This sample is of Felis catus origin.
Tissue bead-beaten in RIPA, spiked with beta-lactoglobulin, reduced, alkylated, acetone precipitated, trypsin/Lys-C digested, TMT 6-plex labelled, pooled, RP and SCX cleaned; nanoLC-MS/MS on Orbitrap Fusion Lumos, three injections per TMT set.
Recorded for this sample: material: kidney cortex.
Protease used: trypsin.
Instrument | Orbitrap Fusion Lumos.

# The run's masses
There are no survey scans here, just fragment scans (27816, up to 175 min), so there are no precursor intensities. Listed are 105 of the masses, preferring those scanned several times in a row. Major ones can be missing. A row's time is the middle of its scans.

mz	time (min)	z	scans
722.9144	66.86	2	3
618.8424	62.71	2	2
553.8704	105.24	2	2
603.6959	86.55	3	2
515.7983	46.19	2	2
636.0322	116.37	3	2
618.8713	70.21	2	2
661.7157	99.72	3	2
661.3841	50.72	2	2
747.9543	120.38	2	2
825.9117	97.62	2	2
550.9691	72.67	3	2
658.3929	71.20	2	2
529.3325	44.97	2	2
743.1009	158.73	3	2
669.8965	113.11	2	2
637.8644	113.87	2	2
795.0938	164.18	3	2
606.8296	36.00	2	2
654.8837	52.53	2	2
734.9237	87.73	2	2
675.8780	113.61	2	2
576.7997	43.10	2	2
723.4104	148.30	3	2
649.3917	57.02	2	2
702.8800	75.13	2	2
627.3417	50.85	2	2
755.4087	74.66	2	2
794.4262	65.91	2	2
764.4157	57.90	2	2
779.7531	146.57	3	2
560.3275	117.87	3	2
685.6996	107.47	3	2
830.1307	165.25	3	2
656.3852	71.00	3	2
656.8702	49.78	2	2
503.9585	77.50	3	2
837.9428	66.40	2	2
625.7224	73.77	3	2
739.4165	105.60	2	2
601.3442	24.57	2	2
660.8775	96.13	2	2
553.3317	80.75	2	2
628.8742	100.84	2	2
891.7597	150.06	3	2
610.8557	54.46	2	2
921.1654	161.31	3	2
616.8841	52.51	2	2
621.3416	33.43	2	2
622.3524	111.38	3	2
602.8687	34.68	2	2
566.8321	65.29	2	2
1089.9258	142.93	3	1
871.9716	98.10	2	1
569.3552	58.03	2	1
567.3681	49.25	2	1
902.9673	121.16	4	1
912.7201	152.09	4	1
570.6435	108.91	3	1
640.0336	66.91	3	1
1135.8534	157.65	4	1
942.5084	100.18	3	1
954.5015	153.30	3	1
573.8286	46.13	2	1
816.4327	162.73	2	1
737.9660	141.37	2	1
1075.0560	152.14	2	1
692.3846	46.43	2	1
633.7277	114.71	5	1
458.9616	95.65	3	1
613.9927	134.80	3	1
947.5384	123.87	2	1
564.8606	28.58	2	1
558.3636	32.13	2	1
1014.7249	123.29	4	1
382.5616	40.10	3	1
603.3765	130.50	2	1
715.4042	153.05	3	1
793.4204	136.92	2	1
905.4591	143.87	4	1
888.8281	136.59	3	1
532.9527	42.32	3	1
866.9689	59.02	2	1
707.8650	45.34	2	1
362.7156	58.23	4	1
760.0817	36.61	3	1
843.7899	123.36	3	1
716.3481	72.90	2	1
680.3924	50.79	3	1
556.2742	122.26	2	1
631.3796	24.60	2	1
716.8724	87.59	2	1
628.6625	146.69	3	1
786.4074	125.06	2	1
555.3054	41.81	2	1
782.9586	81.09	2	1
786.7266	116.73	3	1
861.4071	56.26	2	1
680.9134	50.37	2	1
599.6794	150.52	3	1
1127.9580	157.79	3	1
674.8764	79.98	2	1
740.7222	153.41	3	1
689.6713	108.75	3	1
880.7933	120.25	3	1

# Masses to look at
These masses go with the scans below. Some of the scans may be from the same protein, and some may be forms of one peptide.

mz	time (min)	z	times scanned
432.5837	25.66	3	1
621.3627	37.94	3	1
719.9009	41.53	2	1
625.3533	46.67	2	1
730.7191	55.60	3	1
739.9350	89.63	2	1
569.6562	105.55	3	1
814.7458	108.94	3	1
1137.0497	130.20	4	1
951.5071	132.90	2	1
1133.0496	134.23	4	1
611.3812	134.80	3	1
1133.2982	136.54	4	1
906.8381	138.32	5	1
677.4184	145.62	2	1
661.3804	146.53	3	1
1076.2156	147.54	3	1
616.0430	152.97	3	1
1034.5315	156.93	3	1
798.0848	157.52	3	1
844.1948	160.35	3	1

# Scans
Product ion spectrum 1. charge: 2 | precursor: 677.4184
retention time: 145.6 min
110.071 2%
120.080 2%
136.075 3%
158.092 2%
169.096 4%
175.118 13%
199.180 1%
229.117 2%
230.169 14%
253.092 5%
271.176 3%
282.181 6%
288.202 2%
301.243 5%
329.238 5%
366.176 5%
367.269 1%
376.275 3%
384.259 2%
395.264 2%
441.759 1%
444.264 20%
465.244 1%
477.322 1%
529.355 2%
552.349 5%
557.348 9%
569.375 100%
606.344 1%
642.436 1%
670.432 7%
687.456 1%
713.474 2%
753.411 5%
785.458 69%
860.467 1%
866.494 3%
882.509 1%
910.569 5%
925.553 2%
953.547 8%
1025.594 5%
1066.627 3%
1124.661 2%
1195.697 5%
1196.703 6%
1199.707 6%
Fragment matches: 175.118 is y1 | 288.202 is y2 | 569.375 is y5 | 910.569 is y8 | 1025.594 is y9 | 329.238 is b1 | 444.264 is b2 | 557.348 is b3 | 670.432 is b4 | 785.458 is b5 | 882.509 is b6 | 953.547 is b7 | 1066.627 is b8 | 158.092 is y1-NH3 | 271.176 is y2-NH3 | 384.259 is y3-NH3 | 552.349 is y5-NH3 | 301.243 is a1 | 529.355 is a3 | 642.436 is a4 | 925.553 is a7 | 169.096 is internal PA | 229.117 is internal DI | 282.181 is internal PAL | 395.264 is internal PALL | 230.169 is cleaved tag
Rank 1: (+229.16)-VDILDPALLR
Posterior probability: 99%
From: AAA+ ATPase domain-containing protein (PSMC3, A0ABI7Z9A9)

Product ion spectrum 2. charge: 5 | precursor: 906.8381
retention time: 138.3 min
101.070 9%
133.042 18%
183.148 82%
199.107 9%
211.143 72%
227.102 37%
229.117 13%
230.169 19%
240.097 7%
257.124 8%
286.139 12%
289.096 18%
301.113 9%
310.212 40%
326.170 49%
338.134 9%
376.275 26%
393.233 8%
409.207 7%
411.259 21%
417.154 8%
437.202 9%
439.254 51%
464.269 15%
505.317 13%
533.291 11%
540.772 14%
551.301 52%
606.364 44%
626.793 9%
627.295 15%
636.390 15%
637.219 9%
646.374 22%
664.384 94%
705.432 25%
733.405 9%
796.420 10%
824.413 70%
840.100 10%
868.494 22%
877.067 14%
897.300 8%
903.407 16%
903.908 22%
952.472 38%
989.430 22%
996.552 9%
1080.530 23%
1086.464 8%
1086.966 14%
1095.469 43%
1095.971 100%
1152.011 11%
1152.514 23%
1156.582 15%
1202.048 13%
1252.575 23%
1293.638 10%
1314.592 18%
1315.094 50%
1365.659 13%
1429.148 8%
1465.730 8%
Fragment matches: 376.275 is y1 | 505.317 is y2 | 606.364 is y3 | 705.432 is y4 | 868.494 is y5 | 996.552 is y6 | 1156.582 is y7 | 1293.638 is y8 | 903.407 is y12++ | 989.430 is y14++ | 1095.469 is y16++ | 1152.011 is y17++ | 1314.592 is y20++ | 393.233 is b1 | 464.269 is b2 | 551.301 is b3 | 664.384 is b4 | 824.413 is b5 | 952.472 is b6 | 1080.530 is b7 | 1252.575 is b9 | 1365.659 is b10 | 1086.464 is y16-H2O++ | 1086.966 is y16-NH3++ | 533.291 is b3-H2O | 646.374 is b4-H2O | 636.390 is a4 | 796.420 is a5 | 183.148 is internal PI-CO | 199.107 is internal EP-CO | 211.143 is internal PI | 227.102 is internal EP | 229.117 is internal VE | 257.124 is internal QQ | 286.139 is internal N(+0.98)GL | 289.096 is internal C(+57.02)Q | 301.113 is internal QN(+0.98)G | 310.212 is internal LVP | 326.170 is internal VEP | 417.154 is internal C(+57.02)QQ | 439.254 is internal PIVE | 637.219 is internal PDGDHD | 101.070 is imm. Q | 133.042 is imm. C(cam) | 230.169 is cleaved tag | 903.908 is y12++ isotope | 1095.971 is y16++ isotope | 1152.514 is y17++ isotope | 1315.094 is y20++ isotope
Rank 1: (+229.16)-YASIC(+57.02)QQN(+0.98)GLVPIVEPEVLPDGDHDMEHC(+57.02)QYVTEK(+229.16)
Posterior probability: 95%
From: Fructose-bisphosphate aldolase (ALDOB, A0ABI7WN22)

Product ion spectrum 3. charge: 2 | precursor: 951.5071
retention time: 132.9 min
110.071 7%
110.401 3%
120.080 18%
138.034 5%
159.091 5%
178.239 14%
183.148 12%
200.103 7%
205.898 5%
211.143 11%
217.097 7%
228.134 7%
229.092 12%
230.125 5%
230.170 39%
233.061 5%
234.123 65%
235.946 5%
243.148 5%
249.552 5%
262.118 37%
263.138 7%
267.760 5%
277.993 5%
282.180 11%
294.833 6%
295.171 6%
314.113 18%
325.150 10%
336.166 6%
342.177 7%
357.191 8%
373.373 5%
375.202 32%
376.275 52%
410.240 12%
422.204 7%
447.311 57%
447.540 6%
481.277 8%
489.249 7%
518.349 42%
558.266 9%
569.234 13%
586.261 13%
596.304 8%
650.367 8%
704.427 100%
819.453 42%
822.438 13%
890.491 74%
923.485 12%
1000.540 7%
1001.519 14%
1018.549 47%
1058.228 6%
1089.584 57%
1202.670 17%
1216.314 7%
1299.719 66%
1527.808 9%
Fragment matches: -
Rank 1: no confident match

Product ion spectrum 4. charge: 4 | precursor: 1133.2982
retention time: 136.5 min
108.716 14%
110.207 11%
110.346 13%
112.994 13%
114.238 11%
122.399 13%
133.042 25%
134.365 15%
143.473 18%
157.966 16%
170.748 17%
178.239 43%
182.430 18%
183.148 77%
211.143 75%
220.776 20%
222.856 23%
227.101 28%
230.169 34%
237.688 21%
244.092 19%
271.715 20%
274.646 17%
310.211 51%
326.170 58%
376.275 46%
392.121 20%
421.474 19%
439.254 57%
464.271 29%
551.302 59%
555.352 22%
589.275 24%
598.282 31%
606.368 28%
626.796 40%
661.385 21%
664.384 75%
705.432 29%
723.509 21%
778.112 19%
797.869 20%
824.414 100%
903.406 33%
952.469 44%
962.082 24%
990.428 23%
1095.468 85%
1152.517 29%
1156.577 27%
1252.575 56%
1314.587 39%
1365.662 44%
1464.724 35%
The same neutral mass as scan 2, at another charge, but 2 min earlier. Shared peaks include that scan's b10, y1, y3, y4, y7, y12++, y16++ and y20++.
Fragment matches: 376.275 is y1 | 606.368 is y3 | 705.432 is y4 | 1156.577 is y7 | 903.406 is y12++ | 1095.468 is y16++ | 1314.587 is y20++ | 464.271 is b2 | 551.302 is b3 | 664.384 is b4 | 824.414 is b5 | 952.469 is b6 | 1252.575 is b9 | 1365.662 is b10 | 1464.724 is b11 | 183.148 is internal PI-CO | 211.143 is internal PI | 227.101 is internal EP | 244.092 is internal QN(+0.98) | 310.211 is internal LVP | 326.170 is internal VEP | 439.254 is internal PIVE | 133.042 is imm. C(cam) | 230.169 is cleaved tag
Rank 1: (+229.16)-YASIC(+57.02)QQN(+0.98)GLVPIVEPEVLPDGDHDMEHC(+57.02)QYVTEK(+229.16)
Posterior probability: 90%
From: Fructose-bisphosphate aldolase (ALDOB, A0ABI7WN22)

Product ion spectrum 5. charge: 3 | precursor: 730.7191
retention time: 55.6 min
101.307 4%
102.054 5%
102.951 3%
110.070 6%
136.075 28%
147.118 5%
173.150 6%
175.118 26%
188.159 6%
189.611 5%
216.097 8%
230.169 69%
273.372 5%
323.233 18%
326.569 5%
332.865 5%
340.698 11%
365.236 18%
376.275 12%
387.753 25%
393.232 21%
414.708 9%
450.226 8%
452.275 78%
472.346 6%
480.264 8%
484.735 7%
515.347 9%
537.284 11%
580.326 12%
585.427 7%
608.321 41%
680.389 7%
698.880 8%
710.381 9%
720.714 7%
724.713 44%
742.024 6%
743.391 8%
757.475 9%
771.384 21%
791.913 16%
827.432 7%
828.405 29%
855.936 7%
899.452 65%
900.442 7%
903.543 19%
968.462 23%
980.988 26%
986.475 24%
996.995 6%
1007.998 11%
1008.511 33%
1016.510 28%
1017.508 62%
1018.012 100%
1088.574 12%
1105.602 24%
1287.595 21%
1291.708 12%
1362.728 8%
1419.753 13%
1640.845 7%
Fragment matches: 175.118 is y1 | 323.233 is y3++ | 387.753 is y4++ | 903.543 is y5 | 452.275 is y5++ | 1105.602 is y7 | 1291.708 is y9 | 1362.728 is y10 | 1419.753 is y11 | 710.381 is y11++ | 791.913 is y12++ | 827.432 is y13++ | 855.936 is y14++ | 393.232 is b1 | 480.264 is b2 | 537.284 is b3 | 608.321 is b4 | 771.384 is b5 | 828.405 is b6 | 986.475 is b8 | 1287.595 is b11 | 1008.511 is b15++ | 515.347 is y2-NH3 | 757.475 is y4-NH3 | 1088.574 is y7-NH3 | 968.462 is b8-H2O | 365.236 is a1 | 580.326 is a4 | 743.391 is a5 | 724.713 is p-H2O+++ | 216.097 is internal SGA | 102.054 is imm. E | 136.075 is imm. Y | 230.169 is cleaved tag
Rank 1: (+229.16)-YSGAYGASVSDEELK(+229.16)R
Posterior probability: 99%
From: Coiled-coil-helix-coiled-coil-helix domain containing 3 (CHCHD3, A0ABI7WKS1)

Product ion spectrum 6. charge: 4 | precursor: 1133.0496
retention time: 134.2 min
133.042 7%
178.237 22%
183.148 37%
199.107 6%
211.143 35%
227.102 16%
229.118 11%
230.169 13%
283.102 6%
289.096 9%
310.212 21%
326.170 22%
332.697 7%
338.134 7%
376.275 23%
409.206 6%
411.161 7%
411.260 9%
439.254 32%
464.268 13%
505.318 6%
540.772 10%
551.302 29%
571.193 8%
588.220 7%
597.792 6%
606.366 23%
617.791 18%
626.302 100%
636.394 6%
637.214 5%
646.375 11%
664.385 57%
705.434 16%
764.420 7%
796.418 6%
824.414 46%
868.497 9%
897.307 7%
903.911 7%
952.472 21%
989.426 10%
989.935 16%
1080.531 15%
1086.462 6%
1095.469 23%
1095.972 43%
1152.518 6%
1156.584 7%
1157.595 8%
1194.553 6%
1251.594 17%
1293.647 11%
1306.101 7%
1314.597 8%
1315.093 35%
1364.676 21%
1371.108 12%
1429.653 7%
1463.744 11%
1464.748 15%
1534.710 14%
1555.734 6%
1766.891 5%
Relative to scan 2, this peptide measures about 0.98 Da lighter. Shared peaks include scan 2's y3, y4, y5, y7, y8, y14++, y16++ and y20++. Shifted by that mass: that scan's b9 to 1251.594, b10 to 1364.676.
Fragment matches: 376.275 is y1 | 505.318 is y2 | 606.366 is y3 | 705.434 is y4 | 868.497 is y5 | 1156.584 is y7 | 1293.647 is y8 | 989.426 is y14++ | 1095.469 is y16++ | 1314.597 is y20++ | 464.268 is b2 | 551.302 is b3 | 664.385 is b4 | 824.414 is b5 | 952.472 is b6 | 1080.531 is b7 | 1251.594 is b9 | 1364.676 is b10 | 1463.744 is b11 | 1086.462 is y16-H2O++ | 646.375 is b4-H2O | 636.394 is a4 | 796.418 is a5 | 310.212 is internal LVP | 326.170 is internal VEP | 439.254 is internal PIVE | 133.042 is imm. C(cam) | 230.169 is cleaved tag | 989.935 is y14++ isotope | 1095.972 is y16++ isotope | 1157.595 is y7 isotope | 1464.748 is b11 isotope
Rank 1: (+229.16)-YASIC(+57.02)QQNGLVPIVEPEVLPDGDHDMEHC(+57.02)QYVTEK(+229.16)
Posterior probability: 99%
From: Fructose-bisphosphate aldolase (ALDOB, A0ABI7WN22)

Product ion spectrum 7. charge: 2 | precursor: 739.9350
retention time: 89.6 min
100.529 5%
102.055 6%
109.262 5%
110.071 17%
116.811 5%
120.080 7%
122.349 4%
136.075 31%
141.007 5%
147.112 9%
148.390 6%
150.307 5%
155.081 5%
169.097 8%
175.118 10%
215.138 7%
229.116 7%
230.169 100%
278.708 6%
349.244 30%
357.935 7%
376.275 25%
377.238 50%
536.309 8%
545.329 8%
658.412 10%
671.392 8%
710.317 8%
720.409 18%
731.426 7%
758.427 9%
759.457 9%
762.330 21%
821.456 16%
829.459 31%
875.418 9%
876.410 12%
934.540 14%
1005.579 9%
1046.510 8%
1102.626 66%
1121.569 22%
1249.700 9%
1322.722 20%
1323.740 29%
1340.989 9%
Fragment matches: 376.275 is y1 | 720.409 is y4 | 821.456 is y5 | 934.540 is y6 | 1005.579 is y7 | 1102.626 is y8 | 377.238 is b1 | 545.329 is b3 | 658.412 is b4 | 759.457 is b5 | 349.244 is a1 | 731.426 is p-NH3++ | 102.055 is imm. E | 120.080 is imm. F | 230.169 is cleaved tag
Rank 1: (+229.16)-FPALTSEQK(+229.16)
Posterior probability: 99%
From: Fructose-bisphosphate aldolase (ALDOB, A0ABI7WN22)

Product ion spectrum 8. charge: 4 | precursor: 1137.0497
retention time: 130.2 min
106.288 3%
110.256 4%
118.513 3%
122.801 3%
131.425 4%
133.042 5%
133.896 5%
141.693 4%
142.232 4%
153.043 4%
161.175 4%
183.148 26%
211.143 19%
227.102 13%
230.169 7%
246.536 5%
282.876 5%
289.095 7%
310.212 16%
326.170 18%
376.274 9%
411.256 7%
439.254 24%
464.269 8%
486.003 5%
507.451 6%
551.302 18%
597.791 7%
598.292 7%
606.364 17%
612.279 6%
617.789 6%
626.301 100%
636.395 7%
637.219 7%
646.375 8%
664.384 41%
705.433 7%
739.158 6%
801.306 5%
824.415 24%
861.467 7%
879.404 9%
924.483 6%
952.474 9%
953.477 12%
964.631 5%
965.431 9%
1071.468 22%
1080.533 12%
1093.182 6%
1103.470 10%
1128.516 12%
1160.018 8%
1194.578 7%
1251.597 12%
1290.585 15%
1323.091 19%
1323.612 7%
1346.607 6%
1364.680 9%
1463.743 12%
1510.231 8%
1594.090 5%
Relative to scan 6, this peptide measures about 16.00 Da heavier. Recurring here: scan 6's b6, b7, b9, b10, b11, y1, y3 and y4. Moved by the same mass, divided by the ion's charge: scan 6's y16++ to 1103.470.
Fragment matches: 376.274 is y1 | 606.364 is y3 | 705.433 is y4 | 1103.470 is y16++ | 1160.018 is y17++ | 464.269 is b2 | 551.302 is b3 | 664.384 is b4 | 824.415 is b5 | 952.474 is b6 | 1080.533 is b7 | 1194.578 is b8 | 1251.597 is b9 | 1364.680 is b10 | 1463.743 is b11 | 1071.468 is y16-CH4SO++ | 646.375 is b4-H2O | 636.395 is a4 | 924.483 is a6 | 310.212 is internal LVP | 326.170 is internal VEP | 439.254 is internal PIVE | 637.219 is internal PDGDHD | 133.042 is imm. C(cam) | 230.169 is cleaved tag
Rank 1: (+229.16)-YASIC(+57.02)QQNGLVPIVEPEVLPDGDHDM(+15.99)EHC(+57.02)QYVTEK(+229.16)
Posterior probability: 90%
From: Fructose-bisphosphate aldolase (ALDOB, A0ABI7WN22)

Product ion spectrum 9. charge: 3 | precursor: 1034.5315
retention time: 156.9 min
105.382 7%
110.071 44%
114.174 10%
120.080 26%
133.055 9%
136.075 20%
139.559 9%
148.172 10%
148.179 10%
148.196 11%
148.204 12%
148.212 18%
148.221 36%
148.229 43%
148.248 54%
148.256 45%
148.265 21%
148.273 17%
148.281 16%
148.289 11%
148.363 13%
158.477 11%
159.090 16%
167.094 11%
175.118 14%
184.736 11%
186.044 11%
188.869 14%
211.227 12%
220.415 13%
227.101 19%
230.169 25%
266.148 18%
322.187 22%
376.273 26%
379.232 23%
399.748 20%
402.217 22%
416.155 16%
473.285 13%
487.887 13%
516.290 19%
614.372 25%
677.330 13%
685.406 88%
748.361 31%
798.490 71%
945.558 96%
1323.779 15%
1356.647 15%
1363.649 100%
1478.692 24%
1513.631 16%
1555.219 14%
Fragment matches: 175.118 is y1 | 322.187 is y2 | 677.330 is y5 | 748.361 is y6 | 1363.649 is y11 | 402.217 is b2 | 614.372 is b4 | 685.406 is b5 | 798.490 is b6 | 945.558 is b7 | 1323.779 is b11 | 227.101 is internal PE | 266.148 is internal PPA | 379.232 is internal PPAL | 416.155 is internal HYD | 516.290 is internal PPALH | 110.071 is imm. H | 120.080 is imm. F | 136.075 is imm. Y | 230.169 is cleaved tag
Rank 1: (+229.16)-GDLVAIFPPALHYDPEIFEAPEEFR
Posterior probability: 99%
From: Cytochrome P450 family 7 subfamily B member 1 (CYP7B1, A0ABI7WC36)

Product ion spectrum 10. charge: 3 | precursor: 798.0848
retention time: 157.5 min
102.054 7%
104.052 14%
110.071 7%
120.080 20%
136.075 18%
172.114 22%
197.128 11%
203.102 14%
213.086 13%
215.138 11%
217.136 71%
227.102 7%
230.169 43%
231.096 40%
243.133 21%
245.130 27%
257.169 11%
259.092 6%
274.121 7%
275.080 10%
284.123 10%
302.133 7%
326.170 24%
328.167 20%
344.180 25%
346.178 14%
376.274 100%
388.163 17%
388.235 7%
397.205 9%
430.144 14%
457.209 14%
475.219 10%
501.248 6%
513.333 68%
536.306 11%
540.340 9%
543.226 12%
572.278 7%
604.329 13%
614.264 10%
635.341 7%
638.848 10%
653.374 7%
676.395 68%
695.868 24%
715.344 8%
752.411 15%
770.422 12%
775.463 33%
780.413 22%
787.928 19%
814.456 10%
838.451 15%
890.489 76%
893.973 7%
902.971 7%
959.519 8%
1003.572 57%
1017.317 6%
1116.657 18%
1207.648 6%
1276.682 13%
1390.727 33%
Fragment matches: 376.274 is y1 | 513.333 is y2 | 257.169 is y2++ | 676.395 is y3 | 775.463 is y4 | 388.235 is y4++ | 890.489 is y5 | 1003.572 is y6 | 1116.657 is y7 | 1276.682 is y8 | 638.848 is y8++ | 1390.727 is y9 | 695.868 is y9++ | 752.411 is y10++ | 787.928 is y11++ | 838.451 is y12++ | 902.971 is y13++ | 959.519 is y14++ | 245.130 is b2 | 346.178 is b3 | 475.219 is b4 | 893.973 is y13-H2O++ | 328.167 is b3-H2O | 457.209 is b4-H2O | 217.136 is a2 | 197.128 is internal LT-H2O | 203.102 is internal TE-CO | 213.086 is internal TE-H2O | 215.138 is internal LT | 231.096 is internal TE | 243.133 is internal EL | 274.121 is internal C(+57.02)L | 275.080 is internal NC(+57.02) | 284.123 is internal ETA-H2O | 302.133 is internal ETA | 326.170 is internal LTE-H2O | 344.180 is internal LTE | 388.163 is internal INC(+57.02) | 501.248 is internal INC(+57.02)L | 102.054 is imm. E | 104.052 is imm. M | 110.071 is imm. H | 136.075 is imm. Y | 230.169 is cleaved tag
Rank 1: MLTELETAINC(+57.02)LIDVYHK(+229.16)
Posterior probability: 99%
From: Protein S100 (S100A8, A0ABI7WQM1)

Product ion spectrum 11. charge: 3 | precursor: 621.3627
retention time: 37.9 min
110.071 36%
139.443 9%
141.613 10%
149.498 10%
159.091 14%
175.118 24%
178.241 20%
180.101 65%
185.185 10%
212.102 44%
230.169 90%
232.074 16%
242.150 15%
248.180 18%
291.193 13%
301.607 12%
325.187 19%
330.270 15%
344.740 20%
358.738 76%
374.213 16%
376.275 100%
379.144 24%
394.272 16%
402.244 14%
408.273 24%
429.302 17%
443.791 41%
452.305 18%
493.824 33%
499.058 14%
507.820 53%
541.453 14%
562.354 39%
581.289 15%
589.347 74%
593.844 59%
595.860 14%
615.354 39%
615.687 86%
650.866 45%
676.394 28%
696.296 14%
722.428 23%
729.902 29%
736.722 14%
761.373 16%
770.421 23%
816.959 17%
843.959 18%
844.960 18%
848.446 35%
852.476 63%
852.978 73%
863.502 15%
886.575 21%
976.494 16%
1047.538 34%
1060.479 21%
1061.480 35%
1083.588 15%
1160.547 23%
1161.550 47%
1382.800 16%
Fragment matches: 376.275 is y1 | 562.354 is y2 | 676.394 is y3 | 848.446 is y5 | 976.494 is y6 | 1047.538 is y7 | 358.738 is b2++ | 408.273 is b3++ | 886.575 is b4 | 443.791 is b4++ | 507.820 is b5++ | 593.844 is b7++ | 650.866 is b8++ | 615.354 is p-H2O+++ | 615.687 is p-NH3+++ | 159.091 is imm. W | 230.169 is cleaved tag
Rank 1: (+229.16)-K(+229.16)EVAQGDNWK(+229.16)
Posterior probability: 99%
From: Intercellular adhesion molecule 1 (ICAM1, A0ABI7Z913)

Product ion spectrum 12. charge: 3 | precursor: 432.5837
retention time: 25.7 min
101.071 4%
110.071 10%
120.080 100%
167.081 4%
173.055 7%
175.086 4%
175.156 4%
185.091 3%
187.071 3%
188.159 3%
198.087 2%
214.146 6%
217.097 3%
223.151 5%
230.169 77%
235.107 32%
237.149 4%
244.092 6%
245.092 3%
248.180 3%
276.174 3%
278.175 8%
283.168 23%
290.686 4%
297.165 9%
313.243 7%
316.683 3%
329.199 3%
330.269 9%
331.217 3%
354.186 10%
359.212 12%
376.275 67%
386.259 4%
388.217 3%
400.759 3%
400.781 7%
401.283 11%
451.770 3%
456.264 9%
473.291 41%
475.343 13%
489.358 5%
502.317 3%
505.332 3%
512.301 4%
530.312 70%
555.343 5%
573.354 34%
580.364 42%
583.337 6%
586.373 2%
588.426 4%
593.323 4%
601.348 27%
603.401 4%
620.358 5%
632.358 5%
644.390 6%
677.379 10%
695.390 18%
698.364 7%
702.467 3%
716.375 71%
Fragment matches: 376.275 is y1 | 580.364 is y3 | 290.686 is y3++ | 695.390 is y4 | 473.291 is b2 | 237.149 is b2++ | 530.312 is b3 | 601.348 is b4 | 716.375 is b5 | 677.379 is y4-H2O | 456.264 is b2-NH3 | 512.301 is b3-H2O | 583.337 is b4-H2O | 698.364 is b5-H2O | 330.269 is a1 | 502.317 is a3 | 573.354 is a4 | 173.055 is internal DG | 187.071 is internal AD | 244.092 is internal DGA | 120.080 is imm. F | 230.169 is cleaved tag
Rank 1: K(+229.16)DGADFGK(+229.16)
Posterior probability: 60%
Other possibilities: anything else - 40%
From: Fructose-bisphosphate aldolase (ALDOB, A0ABI7WN22), if the peptide is right

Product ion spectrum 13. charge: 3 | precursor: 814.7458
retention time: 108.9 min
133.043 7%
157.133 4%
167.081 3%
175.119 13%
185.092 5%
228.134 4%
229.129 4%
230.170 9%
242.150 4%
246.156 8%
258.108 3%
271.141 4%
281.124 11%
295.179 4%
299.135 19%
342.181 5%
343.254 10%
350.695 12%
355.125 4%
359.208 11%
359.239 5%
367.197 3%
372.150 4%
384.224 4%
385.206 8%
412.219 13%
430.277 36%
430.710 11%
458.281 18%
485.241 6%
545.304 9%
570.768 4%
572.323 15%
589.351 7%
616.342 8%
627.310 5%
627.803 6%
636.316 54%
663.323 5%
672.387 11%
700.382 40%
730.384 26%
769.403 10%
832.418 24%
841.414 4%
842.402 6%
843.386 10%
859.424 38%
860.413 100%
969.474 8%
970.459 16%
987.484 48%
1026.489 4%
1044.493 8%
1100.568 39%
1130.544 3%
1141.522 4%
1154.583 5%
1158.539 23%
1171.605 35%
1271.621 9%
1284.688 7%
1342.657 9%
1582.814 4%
Fragment matches: 175.119 is y1 | 246.156 is y2 | 359.239 is y3 | 430.277 is y4 | 545.304 is y5 | 616.342 is y6 | 730.384 is y7 | 859.424 is y8 | 987.484 is y9 | 1100.568 is y10 | 1171.605 is y11 | 1284.688 is y12 | 1582.814 is y15 | 343.254 is b1 | 458.281 is b2 | 572.323 is b3 | 700.382 is b4 | 860.413 is b5 | 1044.493 is b7 | 1158.539 is b8 | 1271.621 is b9 | 1342.657 is b10 | 229.129 is y2-NH3 | 841.414 is y8-H2O | 969.474 is y9-H2O | 970.459 is y9-NH3 | 485.241 is y9-H2O++ | 1154.583 is y11-NH3 | 842.402 is b5-H2O | 843.386 is b5-NH3 | 1026.489 is b7-H2O | 1141.522 is b8-NH3 | 672.387 is a4 | 832.418 is a5 | 1130.544 is a8 | 167.081 is internal PS-H2O | 185.092 is internal PS | 228.134 is internal NL | 242.150 is internal IQ | 258.108 is internal QE | 281.124 is internal PSN-H2O | 299.135 is internal PSN | 372.150 is internal QEN | 412.219 is internal PSNL | 133.043 is imm. C(cam) | 230.170 is cleaved tag
Rank 1: (+229.16)-IDNQC(+57.02)PSNLAIQENAN(+0.98)ALAR
Posterior probability: 99%
From: Fructose-bisphosphate aldolase (ALDOB, A0ABI7WN22)

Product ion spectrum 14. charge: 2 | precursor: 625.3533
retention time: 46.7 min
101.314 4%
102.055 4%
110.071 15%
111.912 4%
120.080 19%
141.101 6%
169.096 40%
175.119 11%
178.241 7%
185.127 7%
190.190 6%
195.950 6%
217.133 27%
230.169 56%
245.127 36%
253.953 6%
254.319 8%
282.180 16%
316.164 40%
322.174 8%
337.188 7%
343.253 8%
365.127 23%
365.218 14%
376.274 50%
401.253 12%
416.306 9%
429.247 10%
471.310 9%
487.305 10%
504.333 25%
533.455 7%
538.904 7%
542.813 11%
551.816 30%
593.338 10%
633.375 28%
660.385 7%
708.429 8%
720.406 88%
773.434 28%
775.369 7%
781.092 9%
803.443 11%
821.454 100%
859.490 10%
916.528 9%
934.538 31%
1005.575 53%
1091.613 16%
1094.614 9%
Compared with scan 7, the neutral mass is about 229.16 Da lighter. Shared peaks include scan 7's y1, y4, y5, y6 and y7. Moved by the same mass: scan 7's b3 to 316.164, b4 to 429.247.
Fragment matches: 376.274 is y1 | 504.333 is y2 | 633.375 is y3 | 720.406 is y4 | 821.454 is y5 | 934.538 is y6 | 1005.575 is y7 | 551.816 is y8++ | 245.127 is b2 | 316.164 is b3 | 429.247 is b4 | 487.305 is y2-NH3 | 803.443 is y5-H2O | 916.528 is y6-H2O | 542.813 is y8-H2O++ | 217.133 is a2 | 401.253 is a4 | 141.101 is internal PA-CO | 169.096 is internal PA | 185.127 is internal AL | 282.180 is internal PAL | 102.055 is imm. E | 120.080 is imm. F | 230.169 is cleaved tag
Rank 1: FPALTSEQK(+229.16)
Posterior probability: 99%
From: Fructose-bisphosphate aldolase (ALDOB, A0ABI7WN22)

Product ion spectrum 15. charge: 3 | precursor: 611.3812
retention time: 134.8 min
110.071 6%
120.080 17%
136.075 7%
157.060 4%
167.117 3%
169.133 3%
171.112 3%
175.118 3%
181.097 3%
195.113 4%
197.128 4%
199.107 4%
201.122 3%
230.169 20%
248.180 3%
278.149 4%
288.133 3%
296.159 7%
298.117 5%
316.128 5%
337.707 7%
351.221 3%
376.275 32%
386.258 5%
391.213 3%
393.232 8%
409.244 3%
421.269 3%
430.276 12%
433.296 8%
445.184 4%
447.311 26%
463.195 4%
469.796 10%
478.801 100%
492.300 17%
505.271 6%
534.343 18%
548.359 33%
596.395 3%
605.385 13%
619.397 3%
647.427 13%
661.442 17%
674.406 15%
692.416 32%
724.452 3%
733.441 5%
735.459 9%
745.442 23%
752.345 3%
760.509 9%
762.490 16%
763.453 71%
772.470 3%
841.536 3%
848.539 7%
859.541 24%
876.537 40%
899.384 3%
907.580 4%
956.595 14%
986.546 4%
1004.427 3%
Fragment matches: 376.275 is y1 | 447.311 is y2 | 548.359 is y3 | 661.442 is y4 | 762.490 is y5 | 859.541 is y6 | 430.276 is y6++ | 956.595 is y7 | 478.801 is y7++ | 393.232 is b1 | 492.300 is b2 | 605.385 is b3 | 692.416 is b4 | 763.453 is b5 | 876.537 is b6 | 841.536 is y6-H2O | 421.269 is y6-H2O++ | 469.796 is y7-H2O++ | 674.406 is b4-H2O | 745.442 is b5-H2O | 735.459 is a5 | 848.539 is a6 | 167.117 is internal PP-CO | 171.112 is internal PT-CO | 181.097 is internal PT-H2O | 195.113 is internal PP | 199.107 is internal PT | 201.122 is internal IS | 278.149 is internal PPT-H2O | 296.159 is internal PPT | 409.244 is internal IPPT | 136.075 is imm. Y | 230.169 is cleaved tag
Rank 1: (+229.16)-YVISAIPPTLTAK(+229.16)
Posterior probability: 99%
From: Amine oxidase (MAOA, A0ABI7VTN5)

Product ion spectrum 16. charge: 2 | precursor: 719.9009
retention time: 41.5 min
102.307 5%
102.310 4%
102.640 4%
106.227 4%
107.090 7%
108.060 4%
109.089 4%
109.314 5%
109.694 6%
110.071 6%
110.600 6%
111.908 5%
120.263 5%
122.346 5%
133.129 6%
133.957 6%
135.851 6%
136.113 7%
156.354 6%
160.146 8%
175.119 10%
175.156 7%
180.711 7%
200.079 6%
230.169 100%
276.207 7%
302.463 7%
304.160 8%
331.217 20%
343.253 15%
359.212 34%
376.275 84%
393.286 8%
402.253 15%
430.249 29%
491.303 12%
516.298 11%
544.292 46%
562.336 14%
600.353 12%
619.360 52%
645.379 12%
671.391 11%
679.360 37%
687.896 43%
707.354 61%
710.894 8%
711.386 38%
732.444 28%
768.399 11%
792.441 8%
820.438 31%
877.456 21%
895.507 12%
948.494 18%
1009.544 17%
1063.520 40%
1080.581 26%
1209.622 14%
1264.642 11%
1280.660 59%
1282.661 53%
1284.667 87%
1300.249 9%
Fragment matches: 376.275 is y1 | 491.303 is y2 | 562.336 is y3 | 619.360 is y4 | 732.444 is y5 | 895.507 is y6 | 1009.544 is y7 | 1080.581 is y8 | 359.212 is b1 | 430.249 is b2 | 544.292 is b3 | 707.354 is b4 | 820.438 is b5 | 877.456 is b6 | 948.494 is b7 | 1063.520 is b8 | 331.217 is a1 | 402.253 is a2 | 516.298 is a3 | 679.360 is a4 | 792.441 is a5 | 710.894 is p-H2O++ | 711.386 is p-NH3++ | 230.169 is cleaved tag
Rank 1: (+229.16)-EANYIGADK(+229.16)
Posterior probability: 99%
From: Serum amyloid A protein (SAA, Q1T772)

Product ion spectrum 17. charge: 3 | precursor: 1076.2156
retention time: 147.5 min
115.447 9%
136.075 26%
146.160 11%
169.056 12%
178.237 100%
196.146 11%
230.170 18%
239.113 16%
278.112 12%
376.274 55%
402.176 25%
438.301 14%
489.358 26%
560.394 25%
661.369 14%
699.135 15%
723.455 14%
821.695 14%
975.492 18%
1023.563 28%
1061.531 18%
Fragment matches: 376.274 is y1 | 489.358 is y2 | 560.394 is y3 | 723.455 is y4 | 1023.563 is y7 | 239.113 is b2 | 402.176 is b3 | 1061.531 is b9 | 278.112 is internal YN | 136.075 is imm. Y | 230.170 is cleaved tag
Rank 1: THYIVGYNLPSYEYLYNLGDQYALK(+229.16)
Posterior probability: 90%
From: Dolichyl-diphosphooligosaccharide--protein glycosyltransferase subunit 1 (RPN1, A0ABI7X082)

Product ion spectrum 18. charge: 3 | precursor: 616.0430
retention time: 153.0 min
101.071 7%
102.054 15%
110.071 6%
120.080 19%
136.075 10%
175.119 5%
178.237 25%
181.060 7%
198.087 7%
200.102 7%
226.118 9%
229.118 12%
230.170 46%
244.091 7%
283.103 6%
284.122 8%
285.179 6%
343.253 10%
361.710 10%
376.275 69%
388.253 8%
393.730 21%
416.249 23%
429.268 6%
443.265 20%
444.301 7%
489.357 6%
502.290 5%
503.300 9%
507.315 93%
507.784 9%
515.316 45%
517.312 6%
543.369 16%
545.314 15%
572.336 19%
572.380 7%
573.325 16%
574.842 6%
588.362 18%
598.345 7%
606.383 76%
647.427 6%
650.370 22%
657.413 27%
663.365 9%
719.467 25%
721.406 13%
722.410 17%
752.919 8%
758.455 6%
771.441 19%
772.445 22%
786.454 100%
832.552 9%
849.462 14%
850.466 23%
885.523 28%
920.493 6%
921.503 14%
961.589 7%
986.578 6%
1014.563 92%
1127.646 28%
Fragment matches: 376.275 is y1 | 507.315 is y2 | 606.383 is y3 | 719.467 is y4 | 832.552 is y5 | 961.589 is y6 | 343.253 is b1 | 444.301 is b2 | 543.369 is b3 | 657.413 is b4 | 786.454 is b5 | 885.523 is b6 | 1014.563 is b7 | 1127.646 is b8 | 758.455 is a5 | 229.118 is internal EV | 244.091 is internal NE | 102.054 is imm. E | 230.170 is cleaved tag
Rank 1: (+229.16)-ITVNEVELLVMK(+229.16)
Posterior probability: 99%
From: 26S proteasome non-ATPase regulatory subunit 13 (PSMD13, A0ABI7W4U7)

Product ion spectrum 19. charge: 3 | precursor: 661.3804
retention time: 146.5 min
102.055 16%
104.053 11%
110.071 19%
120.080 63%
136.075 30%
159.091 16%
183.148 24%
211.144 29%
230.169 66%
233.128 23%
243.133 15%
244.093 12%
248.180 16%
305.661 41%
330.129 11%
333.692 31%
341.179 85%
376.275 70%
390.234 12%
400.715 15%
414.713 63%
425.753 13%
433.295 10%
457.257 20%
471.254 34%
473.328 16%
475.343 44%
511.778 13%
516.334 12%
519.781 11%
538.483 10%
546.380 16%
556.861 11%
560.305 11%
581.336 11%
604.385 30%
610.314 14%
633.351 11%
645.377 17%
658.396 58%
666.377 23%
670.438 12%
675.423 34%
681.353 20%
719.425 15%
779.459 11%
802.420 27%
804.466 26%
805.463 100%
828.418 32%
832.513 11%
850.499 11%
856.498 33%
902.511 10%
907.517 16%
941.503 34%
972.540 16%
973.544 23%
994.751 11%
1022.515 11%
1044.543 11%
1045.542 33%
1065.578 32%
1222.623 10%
Fragment matches: 376.275 is y1 | 475.343 is y2 | 604.385 is y3 | 675.423 is y4 | 804.466 is y5 | 658.396 is b4 | 805.463 is b5 | 902.511 is b6 | 1065.578 is b7 | 330.129 is internal EAE | 102.055 is imm. E | 120.080 is imm. F | 136.075 is imm. Y | 230.169 is cleaved tag
Rank 1: (+229.16)-LVSEFPYIEAEVK(+229.16)
Posterior probability: 99%
From: Glycerol-3-phosphate dehydrogenase, mitochondrial (GPD2, A0ABI7ZWU8)

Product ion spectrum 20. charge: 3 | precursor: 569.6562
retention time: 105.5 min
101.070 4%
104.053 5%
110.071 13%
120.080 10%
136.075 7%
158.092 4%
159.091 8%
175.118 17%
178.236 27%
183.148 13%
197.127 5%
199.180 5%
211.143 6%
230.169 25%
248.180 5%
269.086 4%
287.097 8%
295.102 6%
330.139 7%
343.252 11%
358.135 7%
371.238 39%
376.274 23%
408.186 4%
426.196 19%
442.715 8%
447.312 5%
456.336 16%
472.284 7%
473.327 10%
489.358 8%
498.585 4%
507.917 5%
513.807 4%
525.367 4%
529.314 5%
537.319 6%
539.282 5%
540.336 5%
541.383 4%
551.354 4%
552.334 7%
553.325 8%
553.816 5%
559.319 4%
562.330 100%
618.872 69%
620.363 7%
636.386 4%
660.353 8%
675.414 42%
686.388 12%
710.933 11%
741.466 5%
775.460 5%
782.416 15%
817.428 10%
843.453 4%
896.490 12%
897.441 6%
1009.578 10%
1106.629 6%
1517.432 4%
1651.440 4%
Fragment matches: 175.118 is y1 | 472.284 is y4 | 741.466 is y6 | 371.238 is y6++ | 513.807 is y9++ | 562.330 is y10++ | 618.872 is y11++ | 675.414 is y12++ | 710.933 is y13++ | 287.097 is b3 | 358.135 is b4 | 158.092 is y1-NH3 | 896.490 is y8-NH3 | 1009.578 is y9-NH3 | 1106.629 is y10-NH3 | 553.325 is y10-H2O++ | 553.816 is y10-NH3++ | 269.086 is b3-H2O | 330.139 is a4 | 183.148 is internal LP-CO | 197.127 is internal PV | 211.143 is internal LP
Rank 1: GDNALLPIGDLRPVTR
Posterior probability: 99%
From: Intercellular adhesion molecule 1 (ICAM1, A0ABI7Z913)

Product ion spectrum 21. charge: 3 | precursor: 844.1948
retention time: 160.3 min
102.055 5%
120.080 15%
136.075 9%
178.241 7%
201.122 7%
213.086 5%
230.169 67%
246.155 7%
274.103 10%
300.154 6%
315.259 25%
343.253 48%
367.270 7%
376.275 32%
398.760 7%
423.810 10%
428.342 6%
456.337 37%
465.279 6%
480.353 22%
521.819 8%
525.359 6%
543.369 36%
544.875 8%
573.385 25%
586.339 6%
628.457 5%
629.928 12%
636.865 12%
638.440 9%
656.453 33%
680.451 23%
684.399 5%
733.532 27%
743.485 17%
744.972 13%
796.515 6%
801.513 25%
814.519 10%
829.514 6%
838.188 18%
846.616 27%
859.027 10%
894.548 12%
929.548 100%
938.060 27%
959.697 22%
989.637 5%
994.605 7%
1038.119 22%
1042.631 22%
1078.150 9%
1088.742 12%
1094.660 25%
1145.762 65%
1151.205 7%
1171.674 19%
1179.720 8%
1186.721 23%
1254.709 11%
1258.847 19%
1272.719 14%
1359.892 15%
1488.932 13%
Fragment matches: 376.275 is y1 | 733.532 is y2 | 367.270 is y2++ | 846.616 is y3 | 423.810 is y3++ | 959.697 is y4 | 480.353 is y4++ | 1088.742 is y5 | 544.875 is y5++ | 1145.762 is y6 | 573.385 is y6++ | 1258.847 is y7 | 629.928 is y7++ | 1359.892 is y8 | 680.451 is y8++ | 1488.932 is y9 | 744.972 is y9++ | 801.513 is y10++ | 859.027 is y11++ | 894.548 is y12++ | 938.060 is y13++ | 994.605 is y14++ | 1038.119 is y15++ | 1094.660 is y16++ | 343.253 is b1 | 456.337 is b2 | 543.369 is b3 | 656.453 is b4 | 743.485 is b5 | 814.519 is b6 | 929.548 is b7 | 1042.631 is b8 | 1171.674 is b9 | 1272.719 is b10 | 1078.150 is b16++ | 525.359 is b3-H2O | 638.440 is b4-H2O | 796.515 is b6-H2O | 1254.709 is b10-H2O | 315.259 is a1 | 428.342 is a2 | 628.457 is a4 | 838.188 is p-H2O+++ | 201.122 is internal LS | 274.103 is internal SAD | 300.154 is internal ADI | 102.055 is imm. E | 230.169 is cleaved tag
Rank 1: (+229.16)-ILSISADIETIGEILK(+229.16)K(+229.16)
Posterior probability: 99%
From: Heterogeneous nuclear ribonucleoprotein K (HNRNPK, A0ABI7WK84)

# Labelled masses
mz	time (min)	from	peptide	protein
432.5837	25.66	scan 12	K(+229.16)DGADFGK(+229.16) (uncertain)	ALDOB, if the peptide is right
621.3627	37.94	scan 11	(+229.16)-K(+229.16)EVAQGDNWK(+229.16)	ICAM1
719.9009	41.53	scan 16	(+229.16)-EANYIGADK(+229.16)	SAA
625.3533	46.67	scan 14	FPALTSEQK(+229.16)	ALDOB
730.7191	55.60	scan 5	(+229.16)-YSGAYGASVSDEELK(+229.16)R	CHCHD3
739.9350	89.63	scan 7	(+229.16)-FPALTSEQK(+229.16)	ALDOB
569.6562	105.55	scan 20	GDNALLPIGDLRPVTR	ICAM1
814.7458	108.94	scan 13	(+229.16)-IDNQC(+57.02)PSNLAIQENAN(+0.98)ALAR	ALDOB
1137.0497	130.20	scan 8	(+229.16)-YASIC(+57.02)QQNGLVPIVEPEVLPDGDHDM(+15.99)EHC(+57.02)QYVTEK(+229.16)	ALDOB
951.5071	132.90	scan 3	unknown	-
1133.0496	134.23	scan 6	(+229.16)-YASIC(+57.02)QQNGLVPIVEPEVLPDGDHDMEHC(+57.02)QYVTEK(+229.16)	ALDOB
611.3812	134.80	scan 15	(+229.16)-YVISAIPPTLTAK(+229.16)	MAOA
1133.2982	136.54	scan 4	(+229.16)-YASIC(+57.02)QQN(+0.98)GLVPIVEPEVLPDGDHDMEHC(+57.02)QYVTEK(+229.16)	ALDOB
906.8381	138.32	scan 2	(+229.16)-YASIC(+57.02)QQN(+0.98)GLVPIVEPEVLPDGDHDMEHC(+57.02)QYVTEK(+229.16)	ALDOB
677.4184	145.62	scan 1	(+229.16)-VDILDPALLR	PSMC3
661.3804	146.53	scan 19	(+229.16)-LVSEFPYIEAEVK(+229.16)	GPD2
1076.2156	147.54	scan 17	THYIVGYNLPSYEYLYNLGDQYALK(+229.16)	RPN1
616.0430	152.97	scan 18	(+229.16)-ITVNEVELLVMK(+229.16)	PSMD13
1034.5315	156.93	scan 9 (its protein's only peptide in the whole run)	(+229.16)-GDLVAIFPPALHYDPEIFEAPEEFR	CYP7B1 (rests on one peptide)
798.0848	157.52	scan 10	MLTELETAINC(+57.02)LIDVYHK(+229.16)	S100A8
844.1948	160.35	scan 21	(+229.16)-ILSISADIETIGEILK(+229.16)K(+229.16)	HNRNPK

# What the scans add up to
- Scans 2, 4, 6, 7, 8, 13 and 14: 3 peptides of Fructose-bisphosphate aldolase (ALDOB, A0ABI7WN22). These scans cover residues 33-41 and 182-236 of its 392 residues. Scan 12 may belong here too.
- Scans 11 and 20: 2 peptides of Intercellular adhesion molecule 1 (ICAM1, A0ABI7Z913). These scans cover residues 67-76 and 434-449 of its 532 residues.